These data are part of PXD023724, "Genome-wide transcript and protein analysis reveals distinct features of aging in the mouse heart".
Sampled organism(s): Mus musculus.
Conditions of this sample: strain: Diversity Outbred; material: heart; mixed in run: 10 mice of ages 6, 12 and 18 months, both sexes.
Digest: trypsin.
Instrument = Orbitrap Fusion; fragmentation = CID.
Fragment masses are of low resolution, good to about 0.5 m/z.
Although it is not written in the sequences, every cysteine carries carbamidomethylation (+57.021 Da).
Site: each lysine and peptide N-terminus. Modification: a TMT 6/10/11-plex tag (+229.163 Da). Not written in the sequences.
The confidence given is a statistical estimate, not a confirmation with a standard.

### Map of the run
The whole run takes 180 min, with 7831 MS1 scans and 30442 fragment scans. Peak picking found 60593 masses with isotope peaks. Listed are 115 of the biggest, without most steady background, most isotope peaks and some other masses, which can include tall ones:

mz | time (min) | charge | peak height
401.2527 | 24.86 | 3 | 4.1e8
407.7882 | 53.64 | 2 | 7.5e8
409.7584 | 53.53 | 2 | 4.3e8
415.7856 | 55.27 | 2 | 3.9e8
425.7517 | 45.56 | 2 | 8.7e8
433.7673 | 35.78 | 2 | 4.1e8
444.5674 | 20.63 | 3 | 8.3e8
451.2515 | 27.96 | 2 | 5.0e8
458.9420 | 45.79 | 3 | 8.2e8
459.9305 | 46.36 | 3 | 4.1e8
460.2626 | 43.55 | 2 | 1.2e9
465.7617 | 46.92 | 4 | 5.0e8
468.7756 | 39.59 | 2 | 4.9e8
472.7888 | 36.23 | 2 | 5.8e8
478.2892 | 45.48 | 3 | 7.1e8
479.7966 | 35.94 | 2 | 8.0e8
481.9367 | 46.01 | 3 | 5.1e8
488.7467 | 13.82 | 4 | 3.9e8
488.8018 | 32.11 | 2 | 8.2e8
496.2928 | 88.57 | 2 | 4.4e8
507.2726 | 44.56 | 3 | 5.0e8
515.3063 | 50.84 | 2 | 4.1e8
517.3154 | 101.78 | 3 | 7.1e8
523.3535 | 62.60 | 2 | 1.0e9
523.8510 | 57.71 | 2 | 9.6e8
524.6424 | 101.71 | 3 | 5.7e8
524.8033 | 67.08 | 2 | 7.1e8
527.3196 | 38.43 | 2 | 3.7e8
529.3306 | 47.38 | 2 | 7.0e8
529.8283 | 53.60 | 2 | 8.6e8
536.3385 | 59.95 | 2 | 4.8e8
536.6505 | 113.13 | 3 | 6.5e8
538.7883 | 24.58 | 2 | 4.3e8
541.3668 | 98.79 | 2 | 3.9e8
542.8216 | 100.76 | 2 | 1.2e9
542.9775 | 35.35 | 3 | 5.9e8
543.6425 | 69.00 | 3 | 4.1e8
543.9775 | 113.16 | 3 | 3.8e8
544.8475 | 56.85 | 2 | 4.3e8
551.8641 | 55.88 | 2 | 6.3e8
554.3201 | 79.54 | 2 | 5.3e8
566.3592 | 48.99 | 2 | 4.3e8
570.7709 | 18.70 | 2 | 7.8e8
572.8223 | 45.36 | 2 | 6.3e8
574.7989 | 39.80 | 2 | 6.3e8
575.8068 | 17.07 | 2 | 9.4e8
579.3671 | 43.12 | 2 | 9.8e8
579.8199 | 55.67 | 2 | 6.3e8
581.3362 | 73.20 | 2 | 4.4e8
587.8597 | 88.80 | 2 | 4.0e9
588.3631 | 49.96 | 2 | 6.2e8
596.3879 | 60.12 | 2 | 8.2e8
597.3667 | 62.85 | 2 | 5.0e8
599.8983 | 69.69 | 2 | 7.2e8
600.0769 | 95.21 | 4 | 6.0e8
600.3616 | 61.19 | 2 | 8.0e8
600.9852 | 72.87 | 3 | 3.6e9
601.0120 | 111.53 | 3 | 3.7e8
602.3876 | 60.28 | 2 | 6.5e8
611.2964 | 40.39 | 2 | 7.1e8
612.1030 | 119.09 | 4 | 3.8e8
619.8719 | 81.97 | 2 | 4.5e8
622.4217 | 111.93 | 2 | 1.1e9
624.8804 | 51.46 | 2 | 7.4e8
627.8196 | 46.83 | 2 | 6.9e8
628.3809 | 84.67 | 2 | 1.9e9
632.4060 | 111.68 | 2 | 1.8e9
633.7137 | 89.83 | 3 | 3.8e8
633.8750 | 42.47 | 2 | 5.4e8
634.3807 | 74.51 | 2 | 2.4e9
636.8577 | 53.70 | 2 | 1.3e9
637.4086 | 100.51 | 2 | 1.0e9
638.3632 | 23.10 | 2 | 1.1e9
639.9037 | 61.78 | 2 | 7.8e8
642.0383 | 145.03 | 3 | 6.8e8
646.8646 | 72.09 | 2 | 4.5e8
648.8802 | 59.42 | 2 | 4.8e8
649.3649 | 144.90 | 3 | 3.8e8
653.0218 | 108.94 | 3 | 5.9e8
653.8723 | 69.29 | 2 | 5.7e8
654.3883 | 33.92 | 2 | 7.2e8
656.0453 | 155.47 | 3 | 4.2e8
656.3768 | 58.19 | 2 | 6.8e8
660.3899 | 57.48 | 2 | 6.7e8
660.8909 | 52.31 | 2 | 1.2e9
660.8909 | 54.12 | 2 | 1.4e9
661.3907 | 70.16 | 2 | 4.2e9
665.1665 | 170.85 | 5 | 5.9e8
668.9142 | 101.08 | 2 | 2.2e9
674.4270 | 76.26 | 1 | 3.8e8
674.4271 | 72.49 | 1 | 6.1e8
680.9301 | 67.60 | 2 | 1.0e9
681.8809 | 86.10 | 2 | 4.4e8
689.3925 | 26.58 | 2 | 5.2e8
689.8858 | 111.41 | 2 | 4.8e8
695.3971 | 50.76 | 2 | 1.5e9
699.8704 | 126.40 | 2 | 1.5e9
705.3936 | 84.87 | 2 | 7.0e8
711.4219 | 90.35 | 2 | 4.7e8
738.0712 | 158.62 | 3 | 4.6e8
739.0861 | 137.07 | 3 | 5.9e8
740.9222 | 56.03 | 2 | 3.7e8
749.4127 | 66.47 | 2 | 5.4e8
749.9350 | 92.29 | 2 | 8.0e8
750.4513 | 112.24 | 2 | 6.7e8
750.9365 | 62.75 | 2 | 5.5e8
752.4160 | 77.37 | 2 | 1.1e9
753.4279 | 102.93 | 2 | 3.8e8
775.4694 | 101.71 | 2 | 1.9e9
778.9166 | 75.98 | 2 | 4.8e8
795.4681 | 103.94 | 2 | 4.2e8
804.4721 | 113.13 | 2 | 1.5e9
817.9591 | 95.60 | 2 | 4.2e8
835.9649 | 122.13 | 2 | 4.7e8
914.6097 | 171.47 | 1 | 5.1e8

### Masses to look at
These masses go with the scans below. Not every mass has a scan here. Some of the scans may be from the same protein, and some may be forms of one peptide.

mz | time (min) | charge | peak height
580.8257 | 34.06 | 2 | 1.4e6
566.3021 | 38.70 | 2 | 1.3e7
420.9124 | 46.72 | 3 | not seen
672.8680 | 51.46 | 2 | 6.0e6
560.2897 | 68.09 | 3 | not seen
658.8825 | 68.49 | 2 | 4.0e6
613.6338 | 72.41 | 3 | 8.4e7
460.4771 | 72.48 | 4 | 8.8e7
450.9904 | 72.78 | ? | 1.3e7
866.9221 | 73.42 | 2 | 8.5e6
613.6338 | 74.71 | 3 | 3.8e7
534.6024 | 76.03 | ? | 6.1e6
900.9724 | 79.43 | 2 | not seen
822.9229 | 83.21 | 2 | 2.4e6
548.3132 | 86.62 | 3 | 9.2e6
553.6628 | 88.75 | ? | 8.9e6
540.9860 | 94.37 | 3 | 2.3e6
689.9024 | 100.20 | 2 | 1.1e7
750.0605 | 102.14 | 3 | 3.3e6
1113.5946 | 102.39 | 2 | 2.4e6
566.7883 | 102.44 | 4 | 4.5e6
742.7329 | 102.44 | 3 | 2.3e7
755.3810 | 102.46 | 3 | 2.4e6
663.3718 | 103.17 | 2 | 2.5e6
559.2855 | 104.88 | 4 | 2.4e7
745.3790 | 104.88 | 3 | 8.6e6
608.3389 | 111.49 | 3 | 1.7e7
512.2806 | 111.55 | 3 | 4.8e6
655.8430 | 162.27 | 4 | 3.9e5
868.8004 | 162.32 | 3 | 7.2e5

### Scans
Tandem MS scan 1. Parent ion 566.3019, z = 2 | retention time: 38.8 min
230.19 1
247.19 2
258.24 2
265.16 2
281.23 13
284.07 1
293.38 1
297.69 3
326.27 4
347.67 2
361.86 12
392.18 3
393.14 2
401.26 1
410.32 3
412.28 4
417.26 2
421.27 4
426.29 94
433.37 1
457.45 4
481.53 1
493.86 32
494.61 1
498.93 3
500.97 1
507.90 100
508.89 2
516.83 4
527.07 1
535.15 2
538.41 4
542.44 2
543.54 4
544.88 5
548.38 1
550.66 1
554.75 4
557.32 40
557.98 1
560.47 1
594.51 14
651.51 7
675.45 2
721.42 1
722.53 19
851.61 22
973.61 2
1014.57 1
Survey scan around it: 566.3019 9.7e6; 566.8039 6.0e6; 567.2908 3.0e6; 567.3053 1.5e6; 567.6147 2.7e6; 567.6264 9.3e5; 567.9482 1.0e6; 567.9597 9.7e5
Peak assignments: 281.23 = y2 +YV | 410.32 = y3 +E | 538.41 = y5 +GA | 675.45 = y6 +H | 457.45 = b3 +IGG | 594.51 = b4 +H | 651.51 = b5 +G | 722.53 = b6 +A | 361.86 = b6++ | 851.61 = b7 +E | 426.29 = b7++ | 507.90 = b8++ +Y | 557.32 = precursor-H2O++
Assignment: IGGHGAEYV (confidence 99%)
From: a variant or close relative of Alpha globin 1 (Hba-a1, Q91VB8)

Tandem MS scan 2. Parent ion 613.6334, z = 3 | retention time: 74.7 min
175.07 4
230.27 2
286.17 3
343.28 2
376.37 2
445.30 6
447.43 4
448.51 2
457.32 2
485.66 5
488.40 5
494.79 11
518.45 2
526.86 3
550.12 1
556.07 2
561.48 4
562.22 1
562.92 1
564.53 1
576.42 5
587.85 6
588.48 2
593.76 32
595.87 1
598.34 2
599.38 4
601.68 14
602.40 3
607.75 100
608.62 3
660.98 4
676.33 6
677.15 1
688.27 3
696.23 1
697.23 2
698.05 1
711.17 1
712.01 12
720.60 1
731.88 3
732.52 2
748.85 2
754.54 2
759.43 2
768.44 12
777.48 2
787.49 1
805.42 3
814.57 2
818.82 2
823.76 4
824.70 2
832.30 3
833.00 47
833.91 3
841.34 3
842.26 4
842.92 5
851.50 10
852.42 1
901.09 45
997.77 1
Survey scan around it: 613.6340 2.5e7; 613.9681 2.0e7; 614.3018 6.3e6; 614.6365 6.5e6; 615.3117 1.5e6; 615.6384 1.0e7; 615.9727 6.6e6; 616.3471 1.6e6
Peak assignments: 175.07 = y1 +R | 488.40 = y4 +ALE | 688.27 = y6 +AE | 445.30 = b7++ | 526.86 = b8++ +Y | 676.33 = b11++ +VAE | 712.01 = b12++ +A | 768.44 = b13++ +L | 833.00 = b14++ +E | 286.17 = y2-H2O | 599.38 = y5-H2O | 607.75 = precursor-H2O+++
Assignment: IGGHGAEYVAEALER, carrying a calcium ion in place of two protons (+37.947 Da) at an undetermined site (confidence 90%)
From: a variant or close relative of Alpha globin 1 (Hba-a1, Q91VB8)

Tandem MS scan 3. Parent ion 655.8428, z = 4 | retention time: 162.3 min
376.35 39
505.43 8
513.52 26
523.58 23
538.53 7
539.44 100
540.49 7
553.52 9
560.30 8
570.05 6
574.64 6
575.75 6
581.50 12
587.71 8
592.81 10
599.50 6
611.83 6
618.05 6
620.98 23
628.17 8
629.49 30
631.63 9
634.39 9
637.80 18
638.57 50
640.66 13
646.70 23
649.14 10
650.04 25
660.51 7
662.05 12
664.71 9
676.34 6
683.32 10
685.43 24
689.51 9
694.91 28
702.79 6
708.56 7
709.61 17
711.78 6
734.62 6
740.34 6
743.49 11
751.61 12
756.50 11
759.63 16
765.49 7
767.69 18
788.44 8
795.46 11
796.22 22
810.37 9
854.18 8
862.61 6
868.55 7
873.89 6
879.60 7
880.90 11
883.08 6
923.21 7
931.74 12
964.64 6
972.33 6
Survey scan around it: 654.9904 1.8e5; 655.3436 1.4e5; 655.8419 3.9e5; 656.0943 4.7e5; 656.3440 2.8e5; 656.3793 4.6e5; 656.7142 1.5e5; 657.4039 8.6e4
Peak assignments: 376.35 = y1 +K | 539.44 = y2 +Y | 638.57 = y3 +V | 751.61 = y4 +L | 879.60 = y5 +Q | 767.69 = y11++ | 931.74 = y14++ +TNI | 513.52 = b3 +GLL | 660.51 = b4 +F | 759.63 = b5 +V | 765.49 = b12++ | 734.62 = y4-NH3 | 756.50 = b12-H2O++ | 540.49 = y2 13C
Assignment: GLLFVTNIDSSDPDQLVYK and a calcium ion in place of two protons (+37.947 Da), position not fixed by the fragments (confidence 90%)
From: Integrin alpha-7 (Itga7, Q61738)

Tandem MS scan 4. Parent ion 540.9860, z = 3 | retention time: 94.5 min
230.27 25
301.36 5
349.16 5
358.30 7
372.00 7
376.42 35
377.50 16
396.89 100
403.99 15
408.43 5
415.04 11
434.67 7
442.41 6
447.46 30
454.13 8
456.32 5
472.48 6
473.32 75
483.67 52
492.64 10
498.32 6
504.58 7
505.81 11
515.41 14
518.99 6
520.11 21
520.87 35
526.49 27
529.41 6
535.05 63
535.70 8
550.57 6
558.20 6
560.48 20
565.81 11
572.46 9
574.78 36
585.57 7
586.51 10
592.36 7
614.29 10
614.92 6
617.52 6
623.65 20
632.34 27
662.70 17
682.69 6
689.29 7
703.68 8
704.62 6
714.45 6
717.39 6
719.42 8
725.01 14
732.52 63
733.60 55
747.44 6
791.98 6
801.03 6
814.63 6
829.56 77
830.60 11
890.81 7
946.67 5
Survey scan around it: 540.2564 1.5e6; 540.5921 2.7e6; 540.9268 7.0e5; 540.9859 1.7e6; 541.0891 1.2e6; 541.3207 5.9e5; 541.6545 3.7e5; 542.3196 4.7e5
Peak assignments: 376.42 = y1 +K | 396.89 = y4++ +LFR | 574.78 = y7++ +LQD | 632.34 = y8++ +D | 473.32 = b2 +QD | 586.51 = b3 +L | 714.45 = b4 +Q | 829.56 = b5 +D | 515.41 = y2-NH3 | 456.32 = b2-NH3 | 623.65 = b8++ or y8-H2O++ | 535.05 = precursor-H2O+++ | 830.60 = b5 13C
Assignment: QDLQDLFRK (confidence 99%)
From: Carnitine O-palmitoyltransferase 1, muscle isoform (Cpt1b, Q924X2)

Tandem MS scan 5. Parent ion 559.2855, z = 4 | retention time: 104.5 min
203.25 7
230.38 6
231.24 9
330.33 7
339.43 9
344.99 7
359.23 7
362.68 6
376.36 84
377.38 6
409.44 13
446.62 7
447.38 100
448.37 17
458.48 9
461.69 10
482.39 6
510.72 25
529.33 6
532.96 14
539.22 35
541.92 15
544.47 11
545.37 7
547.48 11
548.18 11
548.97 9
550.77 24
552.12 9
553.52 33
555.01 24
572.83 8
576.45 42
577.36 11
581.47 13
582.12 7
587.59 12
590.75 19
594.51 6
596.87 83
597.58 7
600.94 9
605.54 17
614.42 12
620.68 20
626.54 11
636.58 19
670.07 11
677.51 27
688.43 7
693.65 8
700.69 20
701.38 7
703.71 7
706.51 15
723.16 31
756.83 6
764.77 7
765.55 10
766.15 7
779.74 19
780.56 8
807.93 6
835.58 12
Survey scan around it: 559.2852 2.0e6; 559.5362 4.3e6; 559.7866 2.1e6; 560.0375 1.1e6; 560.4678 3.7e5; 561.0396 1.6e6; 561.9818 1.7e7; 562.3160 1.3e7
Peak assignments: 376.36 = y1 +K | 447.38 = y2 +A | 576.45 = y3 +E | 677.51 = y4 +T | 339.43 = y4++ | 600.94 = y9++ | 636.58 = y10++ +A | 700.69 = y11++ +Q | 359.23 = b1 +E | 458.48 = b2 +V | 605.54 = b3 +F | 706.51 = b4 +T | 835.58 = b5 +E | 594.51 = b8++ +QAD(ca) | 723.16 = b11++ +LSG | 779.74 = b12++ +I | 688.43 = b4-H2O | 555.01 = precursor-H2O++++ | 377.38 = y1 13C | 448.37 = y2 13C | 577.36 = y3 13C
Assignment: EVFTEQADLSGITEAK plus a calcium ion in place of two protons (+37.947 Da), site not determined (confidence 90%)
From: a variant or close relative of Serine protease inhibitor A3K (Serpina3k, P07759)

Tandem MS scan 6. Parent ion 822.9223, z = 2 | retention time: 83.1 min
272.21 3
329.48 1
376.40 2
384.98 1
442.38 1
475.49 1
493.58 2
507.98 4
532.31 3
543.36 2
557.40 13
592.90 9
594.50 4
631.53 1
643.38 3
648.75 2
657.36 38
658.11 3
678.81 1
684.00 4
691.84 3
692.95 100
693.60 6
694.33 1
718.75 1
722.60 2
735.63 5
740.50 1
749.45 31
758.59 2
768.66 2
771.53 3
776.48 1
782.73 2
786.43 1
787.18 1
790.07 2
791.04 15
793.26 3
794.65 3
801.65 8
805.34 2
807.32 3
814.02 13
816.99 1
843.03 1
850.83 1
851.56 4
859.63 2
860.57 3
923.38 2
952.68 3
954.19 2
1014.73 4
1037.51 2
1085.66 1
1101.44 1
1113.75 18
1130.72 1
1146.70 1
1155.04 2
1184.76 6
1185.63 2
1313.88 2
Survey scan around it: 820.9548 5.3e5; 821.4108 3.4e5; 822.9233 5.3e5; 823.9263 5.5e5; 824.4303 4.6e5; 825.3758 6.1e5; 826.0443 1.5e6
Against scan 1, the neutral mass is about 513.24 Da heavier. Recurring here: scan 1's b4, b7 and b8++. Shifted by that mass: that scan's y2 to 794.65 (y7 here).
Peak assignments: 532.31 = y5 | 794.65 = y7 +YV | 594.50 = b4 | 851.56 = b7 +GAE | 1014.73 = b8 +Y | 507.98 = b8++ | 1113.75 = b9 +V | 557.40 = b9++ | 1184.76 = b10 +A | 592.90 = b10++ | 657.36 = b11++ +E | 692.95 = b12++ +A | 749.45 = b13++ +L | 814.02 = precursor-H2O++ | 1185.63 = b10 13C
Assignment: IGGHGAEYVAEALE (confidence 99%)
From: a variant or close relative of Alpha globin 1 (Hba-a1, Q91VB8)

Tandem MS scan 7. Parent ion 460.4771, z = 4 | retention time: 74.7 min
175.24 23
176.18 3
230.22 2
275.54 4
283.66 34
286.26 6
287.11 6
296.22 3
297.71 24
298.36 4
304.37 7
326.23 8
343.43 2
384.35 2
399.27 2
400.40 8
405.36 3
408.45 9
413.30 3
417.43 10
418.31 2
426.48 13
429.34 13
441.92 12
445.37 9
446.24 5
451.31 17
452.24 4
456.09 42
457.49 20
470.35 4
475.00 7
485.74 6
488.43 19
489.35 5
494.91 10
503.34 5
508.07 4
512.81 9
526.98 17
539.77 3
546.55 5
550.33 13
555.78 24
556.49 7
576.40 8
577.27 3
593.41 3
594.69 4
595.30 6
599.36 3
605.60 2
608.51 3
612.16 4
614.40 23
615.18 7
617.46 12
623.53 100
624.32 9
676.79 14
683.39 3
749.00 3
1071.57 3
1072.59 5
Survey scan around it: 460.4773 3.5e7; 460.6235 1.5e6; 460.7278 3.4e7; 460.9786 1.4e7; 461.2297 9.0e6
Peak assignments: none
Assignment: no reliable match

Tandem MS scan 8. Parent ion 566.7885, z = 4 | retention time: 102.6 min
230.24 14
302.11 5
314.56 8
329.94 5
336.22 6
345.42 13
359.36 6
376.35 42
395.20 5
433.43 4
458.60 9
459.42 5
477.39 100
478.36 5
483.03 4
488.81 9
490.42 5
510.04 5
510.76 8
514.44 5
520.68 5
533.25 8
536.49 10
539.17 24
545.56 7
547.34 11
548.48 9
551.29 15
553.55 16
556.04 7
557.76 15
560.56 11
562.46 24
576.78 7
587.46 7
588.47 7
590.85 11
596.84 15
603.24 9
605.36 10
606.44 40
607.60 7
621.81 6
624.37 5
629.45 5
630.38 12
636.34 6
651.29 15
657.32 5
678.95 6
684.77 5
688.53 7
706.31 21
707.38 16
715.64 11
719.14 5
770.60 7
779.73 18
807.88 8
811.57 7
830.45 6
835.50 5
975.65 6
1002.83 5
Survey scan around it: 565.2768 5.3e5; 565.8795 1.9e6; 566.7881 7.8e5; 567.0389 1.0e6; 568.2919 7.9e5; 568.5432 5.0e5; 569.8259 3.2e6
Peak assignments: 376.35 = y1 +K | 477.39 = y2 +T | 606.44 = y3 +E | 715.64 = y11++ | 605.36 = b3 +EVF | 835.50 = b5 +TE | 587.46 = b3-H2O | 688.53 = b4-H2O | 651.29 = y10++ or b9++ | 706.31 = b4 or y11-H2O++ | 779.73 = b12++ or y12++ | 562.46 = precursor-H2O++++ | 478.36 = y2 13C | 607.60 = y3 13C
Assignment: EVFTEQADLSGITETK + a calcium ion in place of two protons (+37.947 Da) (site open) (confidence 90%)
From: Serine protease inhibitor A3K (Serpina3k, P07759)

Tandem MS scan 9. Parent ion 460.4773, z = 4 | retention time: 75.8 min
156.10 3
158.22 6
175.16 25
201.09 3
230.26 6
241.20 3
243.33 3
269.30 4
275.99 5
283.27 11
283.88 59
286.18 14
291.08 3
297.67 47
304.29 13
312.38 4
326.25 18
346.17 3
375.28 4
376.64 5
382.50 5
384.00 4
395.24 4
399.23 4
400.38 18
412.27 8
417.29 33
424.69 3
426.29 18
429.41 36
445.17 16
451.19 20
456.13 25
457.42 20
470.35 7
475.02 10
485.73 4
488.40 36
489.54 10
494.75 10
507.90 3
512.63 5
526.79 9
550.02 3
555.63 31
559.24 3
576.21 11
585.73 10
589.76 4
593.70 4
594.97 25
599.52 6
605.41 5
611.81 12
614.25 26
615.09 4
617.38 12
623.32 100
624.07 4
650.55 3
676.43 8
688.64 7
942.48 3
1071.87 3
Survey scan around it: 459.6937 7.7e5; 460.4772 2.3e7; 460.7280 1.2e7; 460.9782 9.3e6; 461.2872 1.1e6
Same neutral mass as scan 2, in a different charge state. The peaks in common include scan 2's b7++, b8++, b11++, y1 and y4.
Peak assignments: 175.16 = y1 +R | 304.29 = y2 +E | 417.29 = y3 +L | 488.40 = y4 +A | 617.38 = y5 +E | 559.24 = y9++ | 594.97 = y10++ +A | 623.32 = y11++ +G | 400.38 = b2 +IG | 457.42 = b3 +G | 297.67 = b4++ +H | 326.25 = b5++ +G | 445.17 = b7++ +AE(ca) | 526.79 = b8++ +Y | 576.21 = b9++ +V | 611.81 = b10++ +A | 676.43 = b11++ +E | 158.22 = y1-NH3 | 286.18 = y2-H2O | 399.23 = y3-H2O | 470.35 = y4-H2O | 429.41 = a3 | 456.13 = precursor-H2O++++ | 489.54 = y4 13C
Assignment: IGGHGAEYVAEALER and a calcium ion in place of two protons (+37.947 Da), position not fixed by the fragments (confidence 90%)
From: a variant or close relative of Alpha globin 1 (Hba-a1, Q91VB8)

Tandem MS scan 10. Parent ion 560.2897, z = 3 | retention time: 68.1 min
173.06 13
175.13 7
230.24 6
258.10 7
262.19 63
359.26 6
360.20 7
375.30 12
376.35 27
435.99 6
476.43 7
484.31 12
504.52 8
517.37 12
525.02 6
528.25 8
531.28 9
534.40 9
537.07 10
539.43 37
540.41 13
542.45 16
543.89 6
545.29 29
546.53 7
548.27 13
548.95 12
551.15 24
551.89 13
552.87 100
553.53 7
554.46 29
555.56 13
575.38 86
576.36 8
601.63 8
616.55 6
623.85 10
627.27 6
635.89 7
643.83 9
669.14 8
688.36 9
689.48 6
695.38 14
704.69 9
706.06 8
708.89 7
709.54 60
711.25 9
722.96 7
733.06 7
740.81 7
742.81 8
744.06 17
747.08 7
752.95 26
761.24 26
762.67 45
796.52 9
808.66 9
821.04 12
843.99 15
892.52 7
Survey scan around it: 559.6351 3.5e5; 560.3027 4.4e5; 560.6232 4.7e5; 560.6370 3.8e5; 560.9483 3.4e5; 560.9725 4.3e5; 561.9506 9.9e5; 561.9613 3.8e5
Peak assignments: 175.13 = y1 +R | 262.19 = y2 +S | 552.87 = y9++ | 359.26 = b1 +E | 575.38 = b3 +TD | 688.36 = b4 +L | 709.54 = b10++ | 752.95 = b11++ +S | 744.06 = b11-H2O++ | 554.46 = precursor-H2O+++ | 576.36 = b3 13C
Assignment: ETDLLQHLSESR plus a sodium ion in place of a proton (+21.982 Da), site not determined (confidence 40%); or FPGLSGNADDTLSR (confidence 5%)
The evidence is split between these peptides.
From: Carnitine O-palmitoyltransferase 1, muscle isoform (Cpt1b, Q924X2), if the peptide is right

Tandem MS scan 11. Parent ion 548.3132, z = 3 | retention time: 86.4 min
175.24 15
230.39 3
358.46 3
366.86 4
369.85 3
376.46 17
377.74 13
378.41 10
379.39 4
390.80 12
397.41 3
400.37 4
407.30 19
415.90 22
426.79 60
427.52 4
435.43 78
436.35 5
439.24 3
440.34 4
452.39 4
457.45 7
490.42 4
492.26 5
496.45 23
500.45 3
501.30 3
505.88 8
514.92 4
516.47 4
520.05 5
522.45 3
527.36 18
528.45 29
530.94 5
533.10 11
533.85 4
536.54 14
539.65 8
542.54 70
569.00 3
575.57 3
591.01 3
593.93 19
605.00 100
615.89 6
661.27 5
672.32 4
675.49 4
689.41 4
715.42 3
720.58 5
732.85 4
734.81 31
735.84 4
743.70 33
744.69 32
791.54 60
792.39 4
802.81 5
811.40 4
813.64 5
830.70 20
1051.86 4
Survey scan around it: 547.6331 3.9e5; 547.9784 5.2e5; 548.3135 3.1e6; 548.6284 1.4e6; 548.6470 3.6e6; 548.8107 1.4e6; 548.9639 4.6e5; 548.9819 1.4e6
Peak assignments: 175.24 = y1 +R | 435.43 = y3 +LF | 407.30 = y6++ +LQD(na) | 830.70 = b3 +KQD | 415.90 = b3++ | 536.54 = b5++ +LQ | 605.00 = b6++ +D(na) | 734.81 = b8++ +LF | 527.36 = b5-H2O++ | 542.54 = precursor-H2O+++ | 436.35 = y3 13C
Assignment: KQDLQDLFR with a sodium ion in place of a proton (+21.982 Da) (unlocalised) (confidence 90%)
From: Carnitine O-palmitoyltransferase 1, muscle isoform (Cpt1b, Q924X2)

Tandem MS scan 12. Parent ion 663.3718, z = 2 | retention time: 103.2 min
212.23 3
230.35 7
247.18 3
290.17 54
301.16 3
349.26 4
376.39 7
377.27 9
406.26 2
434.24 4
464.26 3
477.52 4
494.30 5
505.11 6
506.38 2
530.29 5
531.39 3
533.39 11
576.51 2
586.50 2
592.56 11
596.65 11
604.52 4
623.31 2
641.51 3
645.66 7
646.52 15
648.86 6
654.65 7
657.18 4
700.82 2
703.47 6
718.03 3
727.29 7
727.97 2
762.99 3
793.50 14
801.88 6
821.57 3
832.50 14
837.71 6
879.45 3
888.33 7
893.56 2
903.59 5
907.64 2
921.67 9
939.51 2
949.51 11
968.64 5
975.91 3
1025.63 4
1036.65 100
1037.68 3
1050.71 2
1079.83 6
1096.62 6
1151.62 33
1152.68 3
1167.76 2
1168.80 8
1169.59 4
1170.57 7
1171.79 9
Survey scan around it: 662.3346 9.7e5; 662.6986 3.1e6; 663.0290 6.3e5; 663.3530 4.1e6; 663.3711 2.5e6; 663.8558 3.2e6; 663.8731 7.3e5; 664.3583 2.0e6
Peak assignments: 494.30 = y4 | 623.31 = y5 +E | 821.57 = y7 +VV | 968.64 = y8 +F | 1025.63 = y9 +G | 301.16 = b1 +A | 604.52 = b4 +GFV | 703.47 = b5 +V | 832.50 = b6 +E | 903.59 = b7 +A | 1050.71 = b8 +F | 1151.62 = b9 +T | 406.26 = y3-NH3 | 586.50 = b4-H2O | 1152.68 = b9 13C
Assignment: AGFVVEAFTR (confidence 99%)
From: Protein-L-histidine N-pros-methyltransferase (Mettl9, Q9EPL4)

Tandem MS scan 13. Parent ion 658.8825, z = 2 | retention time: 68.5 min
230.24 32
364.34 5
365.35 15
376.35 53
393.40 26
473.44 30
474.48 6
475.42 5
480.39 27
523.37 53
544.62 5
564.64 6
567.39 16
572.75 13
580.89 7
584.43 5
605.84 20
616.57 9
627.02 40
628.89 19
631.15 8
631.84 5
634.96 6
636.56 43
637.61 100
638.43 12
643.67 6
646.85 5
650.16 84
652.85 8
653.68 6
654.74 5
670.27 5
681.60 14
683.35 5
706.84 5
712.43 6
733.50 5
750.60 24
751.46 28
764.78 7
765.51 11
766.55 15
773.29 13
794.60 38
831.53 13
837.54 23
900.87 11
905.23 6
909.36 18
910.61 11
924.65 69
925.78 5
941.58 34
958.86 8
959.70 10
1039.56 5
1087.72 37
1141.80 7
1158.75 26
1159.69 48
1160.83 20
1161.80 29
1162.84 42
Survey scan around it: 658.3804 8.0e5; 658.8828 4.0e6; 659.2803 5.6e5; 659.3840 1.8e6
Peak assignments: 376.35 = y1 +K | 523.37 = y2 +F | 636.56 = y3 +L | 750.60 = y4 +N | 837.54 = y5 +S | 924.65 = y6 +S | 393.40 = b1 +Y | 480.39 = b2 +S | 567.39 = b3 +S | 794.60 = b5 +NL | 941.58 = b6 +F | 733.50 = y4-NH3 | 365.35 = a1 | 766.55 = a5 | 650.16 = precursor-H2O++ | 925.78 = y6 13C
Assignment: YSSNLFK (confidence 99%)
From: Ankyrin repeat and SOCS box protein 2 (Asb2, Q8K0L0)

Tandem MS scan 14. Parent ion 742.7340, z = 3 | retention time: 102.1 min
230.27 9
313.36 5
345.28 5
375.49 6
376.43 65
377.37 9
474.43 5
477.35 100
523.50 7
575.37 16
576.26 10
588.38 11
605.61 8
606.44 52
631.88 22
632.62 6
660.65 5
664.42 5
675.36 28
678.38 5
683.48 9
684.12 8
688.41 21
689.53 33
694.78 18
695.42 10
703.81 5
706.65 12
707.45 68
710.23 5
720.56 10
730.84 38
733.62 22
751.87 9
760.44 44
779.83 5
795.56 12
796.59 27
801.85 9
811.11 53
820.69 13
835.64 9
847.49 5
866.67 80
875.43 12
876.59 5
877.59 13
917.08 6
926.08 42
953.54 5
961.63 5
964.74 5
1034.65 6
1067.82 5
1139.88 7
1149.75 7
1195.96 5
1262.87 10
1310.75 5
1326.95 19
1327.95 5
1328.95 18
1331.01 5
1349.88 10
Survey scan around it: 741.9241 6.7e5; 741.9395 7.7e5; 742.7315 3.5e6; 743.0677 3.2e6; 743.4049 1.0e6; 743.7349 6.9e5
Compared with scan 8, the neutral mass is about 37.94 Da lighter. Shared peaks include scan 8's b5, y1, y2 and y3.
Peak assignments: 376.43 = y1 +K | 477.35 = y2 +T | 606.44 = y3 +E | 707.45 = y4 +T | 820.69 = y5 +I | 877.59 = y6 +G | 964.74 = y7 +S | 632.62 = y10++ +ADL | 835.64 = b5 | 1034.65 = b7 +QA | 1149.75 = b8 +D | 575.37 = b8++ | 631.88 = b9++ +L | 1349.88 = b10 +S | 675.36 = b10++ | 760.44 = b12++ +GI | 811.11 = b13++ +T | 875.43 = b14++ +E | 926.08 = b15++ +T | 688.41 = b4-H2O | 866.67 = b14-H2O++ | 917.08 = b15-H2O++ | 377.37 = y1 13C
Assignment: EVFTEQADLSGITETK (confidence 99%)
From: Serine protease inhibitor A3K (Serpina3k, P07759)

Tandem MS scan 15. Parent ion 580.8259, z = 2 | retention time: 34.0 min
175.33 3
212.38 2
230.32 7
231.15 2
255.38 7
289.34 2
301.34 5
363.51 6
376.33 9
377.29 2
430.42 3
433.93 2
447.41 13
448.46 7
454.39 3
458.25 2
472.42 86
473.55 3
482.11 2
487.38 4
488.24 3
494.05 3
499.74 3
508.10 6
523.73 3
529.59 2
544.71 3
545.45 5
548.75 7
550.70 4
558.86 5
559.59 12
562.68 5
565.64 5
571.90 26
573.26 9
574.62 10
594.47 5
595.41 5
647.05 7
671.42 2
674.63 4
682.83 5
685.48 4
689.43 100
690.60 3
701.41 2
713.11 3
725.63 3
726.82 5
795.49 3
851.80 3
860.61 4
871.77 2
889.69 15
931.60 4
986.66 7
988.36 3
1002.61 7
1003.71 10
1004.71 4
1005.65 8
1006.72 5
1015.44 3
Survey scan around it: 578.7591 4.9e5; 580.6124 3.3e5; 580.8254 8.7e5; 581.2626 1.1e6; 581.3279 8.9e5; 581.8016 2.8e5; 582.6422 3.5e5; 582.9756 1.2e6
Peak assignments: 175.33 = y1 +R | 472.42 = y4 +LSP | 860.61 = y8 | 301.34 = b1 +A | 487.38 = b3 +SV | 574.62 = b4 +S | 689.43 = b5 +D | 889.69 = b7 +LS | 986.66 = b8 +P | 454.39 = y4-H2O | 671.42 = b5-H2O | 571.90 = precursor-H2O++ | 473.55 = y4 13C | 690.60 = b5 13C
Assignment: ASVSDLSPR (confidence 98%)
From: Thyroid hormone receptor-associated protein 3 (Thrap3, Q569Z6)

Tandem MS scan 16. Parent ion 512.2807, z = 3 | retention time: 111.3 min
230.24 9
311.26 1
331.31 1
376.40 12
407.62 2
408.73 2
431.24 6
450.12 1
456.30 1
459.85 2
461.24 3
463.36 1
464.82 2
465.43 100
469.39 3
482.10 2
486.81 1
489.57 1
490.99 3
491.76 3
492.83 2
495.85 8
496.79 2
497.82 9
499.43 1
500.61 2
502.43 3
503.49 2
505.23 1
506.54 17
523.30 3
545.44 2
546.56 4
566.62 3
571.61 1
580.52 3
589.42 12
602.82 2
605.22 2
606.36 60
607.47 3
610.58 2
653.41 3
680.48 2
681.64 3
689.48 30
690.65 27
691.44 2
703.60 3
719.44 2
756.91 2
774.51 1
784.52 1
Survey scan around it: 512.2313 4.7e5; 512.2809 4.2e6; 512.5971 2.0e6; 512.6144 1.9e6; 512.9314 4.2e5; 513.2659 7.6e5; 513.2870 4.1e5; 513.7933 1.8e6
Peak assignments: none
Assignment: no peptide assigned

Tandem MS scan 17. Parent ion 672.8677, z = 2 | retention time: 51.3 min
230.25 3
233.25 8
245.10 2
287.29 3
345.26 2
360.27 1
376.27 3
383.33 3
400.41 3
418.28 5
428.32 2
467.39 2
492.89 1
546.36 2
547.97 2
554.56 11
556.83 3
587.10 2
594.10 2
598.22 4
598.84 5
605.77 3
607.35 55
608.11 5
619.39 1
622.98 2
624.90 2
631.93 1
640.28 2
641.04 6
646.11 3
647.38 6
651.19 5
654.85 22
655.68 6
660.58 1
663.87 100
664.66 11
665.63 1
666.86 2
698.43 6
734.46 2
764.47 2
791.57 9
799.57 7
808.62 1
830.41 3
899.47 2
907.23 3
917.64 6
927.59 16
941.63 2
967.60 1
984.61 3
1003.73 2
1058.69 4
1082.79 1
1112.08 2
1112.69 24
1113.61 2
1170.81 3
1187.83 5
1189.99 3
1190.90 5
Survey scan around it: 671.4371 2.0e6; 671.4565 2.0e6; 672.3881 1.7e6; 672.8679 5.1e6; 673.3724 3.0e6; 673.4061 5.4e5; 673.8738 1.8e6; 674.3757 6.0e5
Peak assignments: 233.25 = y2 +TI | 418.28 = y4 +GQ | 546.36 = y5 +Q | 647.38 = y6 +T | 734.46 = y7 +S | 791.57 = y8 +G | 1058.69 = y11 +PGL | 287.29 = b1 +G | 554.56 = b4 +PGL | 698.43 = b6 +GS | 799.57 = b7 +T | 927.59 = b8 +Q | 984.61 = b9 +G | 1112.69 = b10 +Q | 400.41 = y4-H2O | 663.87 = precursor-H2O++ | 1113.61 = b10 13C
Assignment: GPGLGSTQGQTI (confidence 99%)
From: Transcriptional activator protein Pur-alpha (Pura, P42669)

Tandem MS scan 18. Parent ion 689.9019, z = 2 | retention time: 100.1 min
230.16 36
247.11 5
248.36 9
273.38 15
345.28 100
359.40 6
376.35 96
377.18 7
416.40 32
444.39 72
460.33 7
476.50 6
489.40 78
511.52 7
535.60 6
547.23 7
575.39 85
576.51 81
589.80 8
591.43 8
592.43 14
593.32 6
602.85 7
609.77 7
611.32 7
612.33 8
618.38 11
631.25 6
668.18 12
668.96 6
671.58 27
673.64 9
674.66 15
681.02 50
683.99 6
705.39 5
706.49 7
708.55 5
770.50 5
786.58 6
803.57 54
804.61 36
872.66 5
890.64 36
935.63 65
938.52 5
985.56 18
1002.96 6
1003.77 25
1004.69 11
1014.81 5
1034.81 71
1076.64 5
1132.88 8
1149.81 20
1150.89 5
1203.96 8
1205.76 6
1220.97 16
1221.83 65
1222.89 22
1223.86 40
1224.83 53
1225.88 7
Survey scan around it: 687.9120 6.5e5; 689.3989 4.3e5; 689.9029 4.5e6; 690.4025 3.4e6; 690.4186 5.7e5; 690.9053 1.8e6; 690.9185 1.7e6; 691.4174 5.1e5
Peak assignments: 376.35 = y1 +K | 489.40 = y2 +L | 576.51 = y3 +S | 804.61 = y5 +DL | 935.63 = y6 +M | 1034.81 = y7 +V | 345.28 = b1 +D | 444.39 = b2 +V | 575.39 = b3 +M | 803.57 = b5 +DL | 890.64 = b6 +S | 1003.77 = b7 +L | 359.40 = y1-NH3 | 671.58 = y4-H2O | 786.58 = y5-H2O | 872.66 = b6-H2O | 985.56 = b7-H2O | 416.40 = a2 | 681.02 = precursor-H2O++ | 377.18 = y1 13C | 1004.69 = b7 13C
Assignment: DVMDLSLK (confidence 99%)
From: Protein 4.2 (Epb42, P49222)

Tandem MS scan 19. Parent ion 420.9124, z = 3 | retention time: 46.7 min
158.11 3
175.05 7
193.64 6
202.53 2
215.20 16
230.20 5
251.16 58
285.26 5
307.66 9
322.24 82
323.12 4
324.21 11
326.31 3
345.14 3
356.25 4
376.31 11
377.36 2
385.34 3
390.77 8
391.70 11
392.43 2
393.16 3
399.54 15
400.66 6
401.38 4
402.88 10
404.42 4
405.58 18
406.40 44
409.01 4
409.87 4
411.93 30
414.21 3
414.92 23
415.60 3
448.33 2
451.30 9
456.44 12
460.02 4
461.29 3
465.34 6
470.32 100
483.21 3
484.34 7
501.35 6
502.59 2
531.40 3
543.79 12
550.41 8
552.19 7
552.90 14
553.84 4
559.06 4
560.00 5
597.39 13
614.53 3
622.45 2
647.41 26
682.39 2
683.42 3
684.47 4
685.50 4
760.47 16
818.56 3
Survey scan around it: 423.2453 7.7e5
Peak assignments: 322.24 = y2 +FR | 451.30 = y3 +E | 550.41 = y4 +V | 647.41 = y5 +P | 324.21 = y5++ | 760.47 = y6 +I | 501.35 = b2 +RD | 251.16 = b2++ | 614.53 = b3 +I | 307.66 = b3++ | 356.25 = b4++ +P | 470.32 = b6++ +VE | 543.79 = b7++ +F | 158.11 = y1-NH3 | 484.34 = b2-NH3 | 597.39 = b3-NH3 | 414.92 = precursor-H2O+++
Assignment: RDIPVEFR (confidence 99%)
From: Inter-alpha-trypsin inhibitor heavy chain H5 (Itih5, Q8BJD1)

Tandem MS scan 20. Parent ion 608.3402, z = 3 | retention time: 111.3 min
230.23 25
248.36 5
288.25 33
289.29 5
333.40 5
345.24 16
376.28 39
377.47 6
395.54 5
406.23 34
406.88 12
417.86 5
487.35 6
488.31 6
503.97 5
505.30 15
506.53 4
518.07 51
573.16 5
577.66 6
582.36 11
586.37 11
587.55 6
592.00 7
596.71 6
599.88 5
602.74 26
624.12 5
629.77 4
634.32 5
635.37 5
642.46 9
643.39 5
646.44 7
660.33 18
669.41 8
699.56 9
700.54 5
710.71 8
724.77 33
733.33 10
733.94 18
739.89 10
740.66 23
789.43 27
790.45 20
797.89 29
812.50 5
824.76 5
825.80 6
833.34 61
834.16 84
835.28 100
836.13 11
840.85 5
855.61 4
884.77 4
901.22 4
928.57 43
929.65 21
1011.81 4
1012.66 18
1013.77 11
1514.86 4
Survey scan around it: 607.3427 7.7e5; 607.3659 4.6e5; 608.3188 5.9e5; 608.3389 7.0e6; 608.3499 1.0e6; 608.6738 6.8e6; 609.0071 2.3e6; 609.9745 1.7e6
Peak assignments: 376.28 = y1 +K | 505.30 = y2 +E | 642.46 = y3 +H | 789.43 = y4 +F | 739.89 = y10++ | 345.24 = b1 +D | 586.37 = b3 +LQ | 699.56 = b4 +I | 812.50 = b5 +L | 406.88 = b5++ | 518.07 = b7++ +AE(na) | 660.33 = b9++ +FH | 724.77 = b10++ +E | 487.35 = y2-H2O | 582.36 = b8-H2O++ | 602.74 = precursor-H2O+++ | 377.47 = y1 13C | 643.39 = y3 13C | 700.54 = b4 13C
Assignment: DLQILAEFHEK plus a sodium ion in place of a proton (+21.982 Da), site not determined (confidence 90%)
From: Serine protease inhibitor A3K (Serpina3k, P07759) (or a close relative)

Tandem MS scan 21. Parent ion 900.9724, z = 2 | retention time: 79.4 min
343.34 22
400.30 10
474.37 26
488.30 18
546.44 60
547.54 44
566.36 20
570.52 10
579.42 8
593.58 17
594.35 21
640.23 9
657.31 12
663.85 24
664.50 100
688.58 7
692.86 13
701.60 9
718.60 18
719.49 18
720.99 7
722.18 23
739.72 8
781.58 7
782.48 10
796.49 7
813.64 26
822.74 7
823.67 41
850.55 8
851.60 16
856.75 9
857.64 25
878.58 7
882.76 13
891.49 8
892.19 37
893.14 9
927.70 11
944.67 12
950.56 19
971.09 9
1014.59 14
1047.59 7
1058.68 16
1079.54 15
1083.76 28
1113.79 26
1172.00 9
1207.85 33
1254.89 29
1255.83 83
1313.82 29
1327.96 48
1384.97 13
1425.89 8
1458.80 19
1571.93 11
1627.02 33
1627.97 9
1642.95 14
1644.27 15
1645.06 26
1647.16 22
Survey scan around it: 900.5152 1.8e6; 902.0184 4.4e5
Against scan 6, the neutral mass is about 156.10 Da heavier. The peaks in common include scan 6's b4, b7, b8 and b9. Moved by the same mass: that scan's y5 to 688.58 (y6 here), y7 to 950.56 (y8 here).
Peak assignments: 488.30 = y4 | 688.58 = y6 +AE | 950.56 = y8 +YV | 1079.54 = y9 +E | 1207.85 = y11 +GA | 701.60 = y13++ +GH | 1458.80 = y14 +G | 343.34 = b1 +I | 400.30 = b2 +G | 594.35 = b4 +GH | 851.60 = b7 +GAE | 1014.59 = b8 +Y | 1113.79 = b9 +V | 1313.82 = b11 +AE | 1384.97 = b12 +A | 1627.02 = b14 +LE | 720.99 = y14-H2O++ | 566.36 = a4 | 892.19 = precursor-H2O++ | 1627.97 = b14 13C
Assignment: IGGHGAEYVAEALER (confidence 99%)
From: a variant or close relative of Alpha globin 1 (Hba-a1, Q91VB8)

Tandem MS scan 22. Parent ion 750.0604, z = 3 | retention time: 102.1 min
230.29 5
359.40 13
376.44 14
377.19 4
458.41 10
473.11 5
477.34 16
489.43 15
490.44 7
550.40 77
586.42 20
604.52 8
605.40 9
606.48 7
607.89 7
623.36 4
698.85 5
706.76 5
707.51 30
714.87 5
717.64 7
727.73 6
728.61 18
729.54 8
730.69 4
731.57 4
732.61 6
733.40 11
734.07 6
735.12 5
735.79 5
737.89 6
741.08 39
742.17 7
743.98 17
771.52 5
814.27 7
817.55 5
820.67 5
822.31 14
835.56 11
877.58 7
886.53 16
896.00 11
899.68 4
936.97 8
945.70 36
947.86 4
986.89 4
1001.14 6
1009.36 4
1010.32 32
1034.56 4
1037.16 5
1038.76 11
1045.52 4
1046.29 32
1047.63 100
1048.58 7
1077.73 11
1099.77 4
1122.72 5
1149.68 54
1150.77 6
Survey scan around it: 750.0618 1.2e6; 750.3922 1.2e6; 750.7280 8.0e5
Relative to scan 14, the neutral mass is about 21.98 Da heavier. Recurring here: scan 14's b5, b7, b8, y1 and y2. Moved by the same mass, divided by the ion's charge: scan 14's b14++ to 886.53, y6 to 899.68.
Peak assignments: 376.44 = y1 +K | 477.34 = y2 +T | 899.68 = y6 | 1099.77 = y8 +LS | 550.40 = y8++ | 607.89 = y9++ +D | 707.51 = y11++ +QA | 822.31 = y13++ +TE | 896.00 = y14++ +F | 945.70 = y15++ +V | 458.41 = b2 +EV | 605.40 = b3 +F | 835.56 = b5 +TE | 1034.56 = b7 +QA | 1149.68 = b8 +D | 886.53 = b14++ | 817.55 = b5-H2O | 359.40 = b1 or y1-NH3 | 936.97 = b15++ or y15-H2O++ | 1150.77 = b8 13C
Assignment: EVFTEQADLSGITETK and a sodium ion in place of a proton (+21.982 Da), position not fixed by the fragments (confidence 90%)
From: Serine protease inhibitor A3K (Serpina3k, P07759)

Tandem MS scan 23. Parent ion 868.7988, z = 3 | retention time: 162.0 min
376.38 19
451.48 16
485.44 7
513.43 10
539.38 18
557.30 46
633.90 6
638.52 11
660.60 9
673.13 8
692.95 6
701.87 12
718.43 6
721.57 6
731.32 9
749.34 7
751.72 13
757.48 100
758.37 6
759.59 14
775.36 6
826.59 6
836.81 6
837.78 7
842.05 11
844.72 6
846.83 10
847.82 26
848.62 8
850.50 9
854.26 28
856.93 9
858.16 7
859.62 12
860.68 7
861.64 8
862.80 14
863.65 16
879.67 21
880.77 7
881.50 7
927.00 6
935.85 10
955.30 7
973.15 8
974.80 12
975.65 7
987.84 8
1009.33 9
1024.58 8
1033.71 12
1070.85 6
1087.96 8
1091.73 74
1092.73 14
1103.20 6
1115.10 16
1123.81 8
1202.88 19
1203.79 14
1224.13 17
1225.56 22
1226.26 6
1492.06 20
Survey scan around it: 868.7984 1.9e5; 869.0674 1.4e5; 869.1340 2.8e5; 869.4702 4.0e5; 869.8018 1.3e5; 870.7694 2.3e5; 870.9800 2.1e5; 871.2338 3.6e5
Against scan 3, the neutral mass is about 15.97 Da lighter. Recurring here: scan 3's b3, b4, y1, y2, y3, y4 and y5.
Peak assignments: 376.38 = y1 +K | 539.38 = y2 +Y | 638.52 = y3 +V | 751.72 = y4 +L | 879.67 = y5 +Q | 557.30 = y7++ +PD(na) | 701.87 = y10++ +SSD | 973.15 = y15++ | 1103.20 = y17++ +LF | 513.43 = b3 +GLL | 660.60 = b4 +F | 974.80 = b7 +VTN | 1087.96 = b8 +I | 1202.88 = b9 +D | 1492.06 = b12 +SSD | 863.65 = b14++ +PD(na) | 1033.71 = b17++ +QLV | 1115.10 = b18++ +Y | 861.64 = y5-H2O | 692.95 = y10-H2O++ | 1070.85 = b8-NH3 | 485.44 = a3 | 759.59 = b5 or y11++ | 880.77 = y5 13C | 975.65 = b7 13C | 1203.79 = b9 13C
Assignment: GLLFVTNIDSSDPDQLVYK with a sodium ion in place of a proton (+21.982 Da); the site is not settled (confidence 90%)
From: Integrin alpha-7 (Itga7, Q61738)

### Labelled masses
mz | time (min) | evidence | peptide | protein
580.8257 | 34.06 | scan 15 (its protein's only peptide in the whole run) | ASVSDLSPR | Thrap3 (rests on one peptide)
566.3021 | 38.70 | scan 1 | IGGHGAEYV | a variant or close relative of Hba-a1
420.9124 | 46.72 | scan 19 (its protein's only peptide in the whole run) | RDIPVEFR | Itih5 (rests on one peptide)
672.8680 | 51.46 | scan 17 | GPGLGSTQGQTI | Pura
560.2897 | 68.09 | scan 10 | ETDLLQHLSESR with a sodium ion in place of a proton (+21.982 Da) (unlocalised) (only a guess) | Cpt1b, if the peptide is right
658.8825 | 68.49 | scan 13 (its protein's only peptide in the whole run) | YSSNLFK | Asb2 (rests on one peptide)
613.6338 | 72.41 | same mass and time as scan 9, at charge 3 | IGGHGAEYVAEALER with a calcium ion in place of two protons (+37.947 Da) (unlocalised) | a variant or close relative of Hba-a1
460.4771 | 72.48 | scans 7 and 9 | IGGHGAEYVAEALER with a calcium ion in place of two protons (+37.947 Da); the site is not settled | a variant or close relative of Hba-a1
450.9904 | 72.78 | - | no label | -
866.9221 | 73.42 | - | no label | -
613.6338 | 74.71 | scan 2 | IGGHGAEYVAEALER and a calcium ion in place of two protons (+37.947 Da), position not fixed by the fragments | a variant or close relative of Hba-a1
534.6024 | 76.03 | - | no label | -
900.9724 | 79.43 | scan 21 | IGGHGAEYVAEALER | a variant or close relative of Hba-a1
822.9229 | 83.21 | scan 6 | IGGHGAEYVAEALE | a variant or close relative of Hba-a1
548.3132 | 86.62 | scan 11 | KQDLQDLFR, carrying a sodium ion in place of a proton (+21.982 Da) at an undetermined site | Cpt1b
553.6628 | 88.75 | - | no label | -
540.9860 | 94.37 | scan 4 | QDLQDLFRK | Cpt1b
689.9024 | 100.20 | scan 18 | DVMDLSLK | Epb42
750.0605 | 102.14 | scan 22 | EVFTEQADLSGITETK with a sodium ion in place of a proton (+21.982 Da) (unlocalised) | Serpina3k
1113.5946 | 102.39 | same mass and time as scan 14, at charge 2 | EVFTEQADLSGITETK | Serpina3k
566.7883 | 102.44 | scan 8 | EVFTEQADLSGITETK with a calcium ion in place of two protons (+37.947 Da); the site is not settled | Serpina3k
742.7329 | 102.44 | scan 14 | EVFTEQADLSGITETK | Serpina3k
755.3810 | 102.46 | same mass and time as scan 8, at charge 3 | EVFTEQADLSGITETK + a calcium ion in place of two protons (+37.947 Da) (site open) | Serpina3k
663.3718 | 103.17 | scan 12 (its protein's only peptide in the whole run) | AGFVVEAFTR | Mettl9 (rests on one peptide)
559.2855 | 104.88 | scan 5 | EVFTEQADLSGITEAK, carrying a calcium ion in place of two protons (+37.947 Da) at an undetermined site | a variant or close relative of Serpina3k
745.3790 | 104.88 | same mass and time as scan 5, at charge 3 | EVFTEQADLSGITEAK, carrying a calcium ion in place of two protons (+37.947 Da) at an undetermined site | a variant or close relative of Serpina3k
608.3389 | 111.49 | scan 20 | DLQILAEFHEK + a sodium ion in place of a proton (+21.982 Da) (site open) | Serpina3k (or a close relative)
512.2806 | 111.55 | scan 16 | no label | -
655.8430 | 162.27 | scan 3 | GLLFVTNIDSSDPDQLVYK with a calcium ion in place of two protons (+37.947 Da); the site is not settled | Itga7
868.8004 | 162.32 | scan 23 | GLLFVTNIDSSDPDQLVYK plus a sodium ion in place of a proton (+21.982 Da), site not determined | Itga7

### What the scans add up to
- Scans 1, 2, 6, 9 and 21: 3 peptides of Alpha globin 1 (Hba-a1, Q91VB8) or of its close relatives.
- Scans 4 and 11: 2 peptides of Carnitine O-palmitoyltransferase 1, muscle isoform (Cpt1b, Q924X2). These scans cover residues 626-635 of its 772 residues. Scan 10 may belong here too.
- Scans 5, 8, 14, 20 and 22: 3 peptides of Serine protease inhibitor A3K (Serpina3k, P07759) or of its close relatives.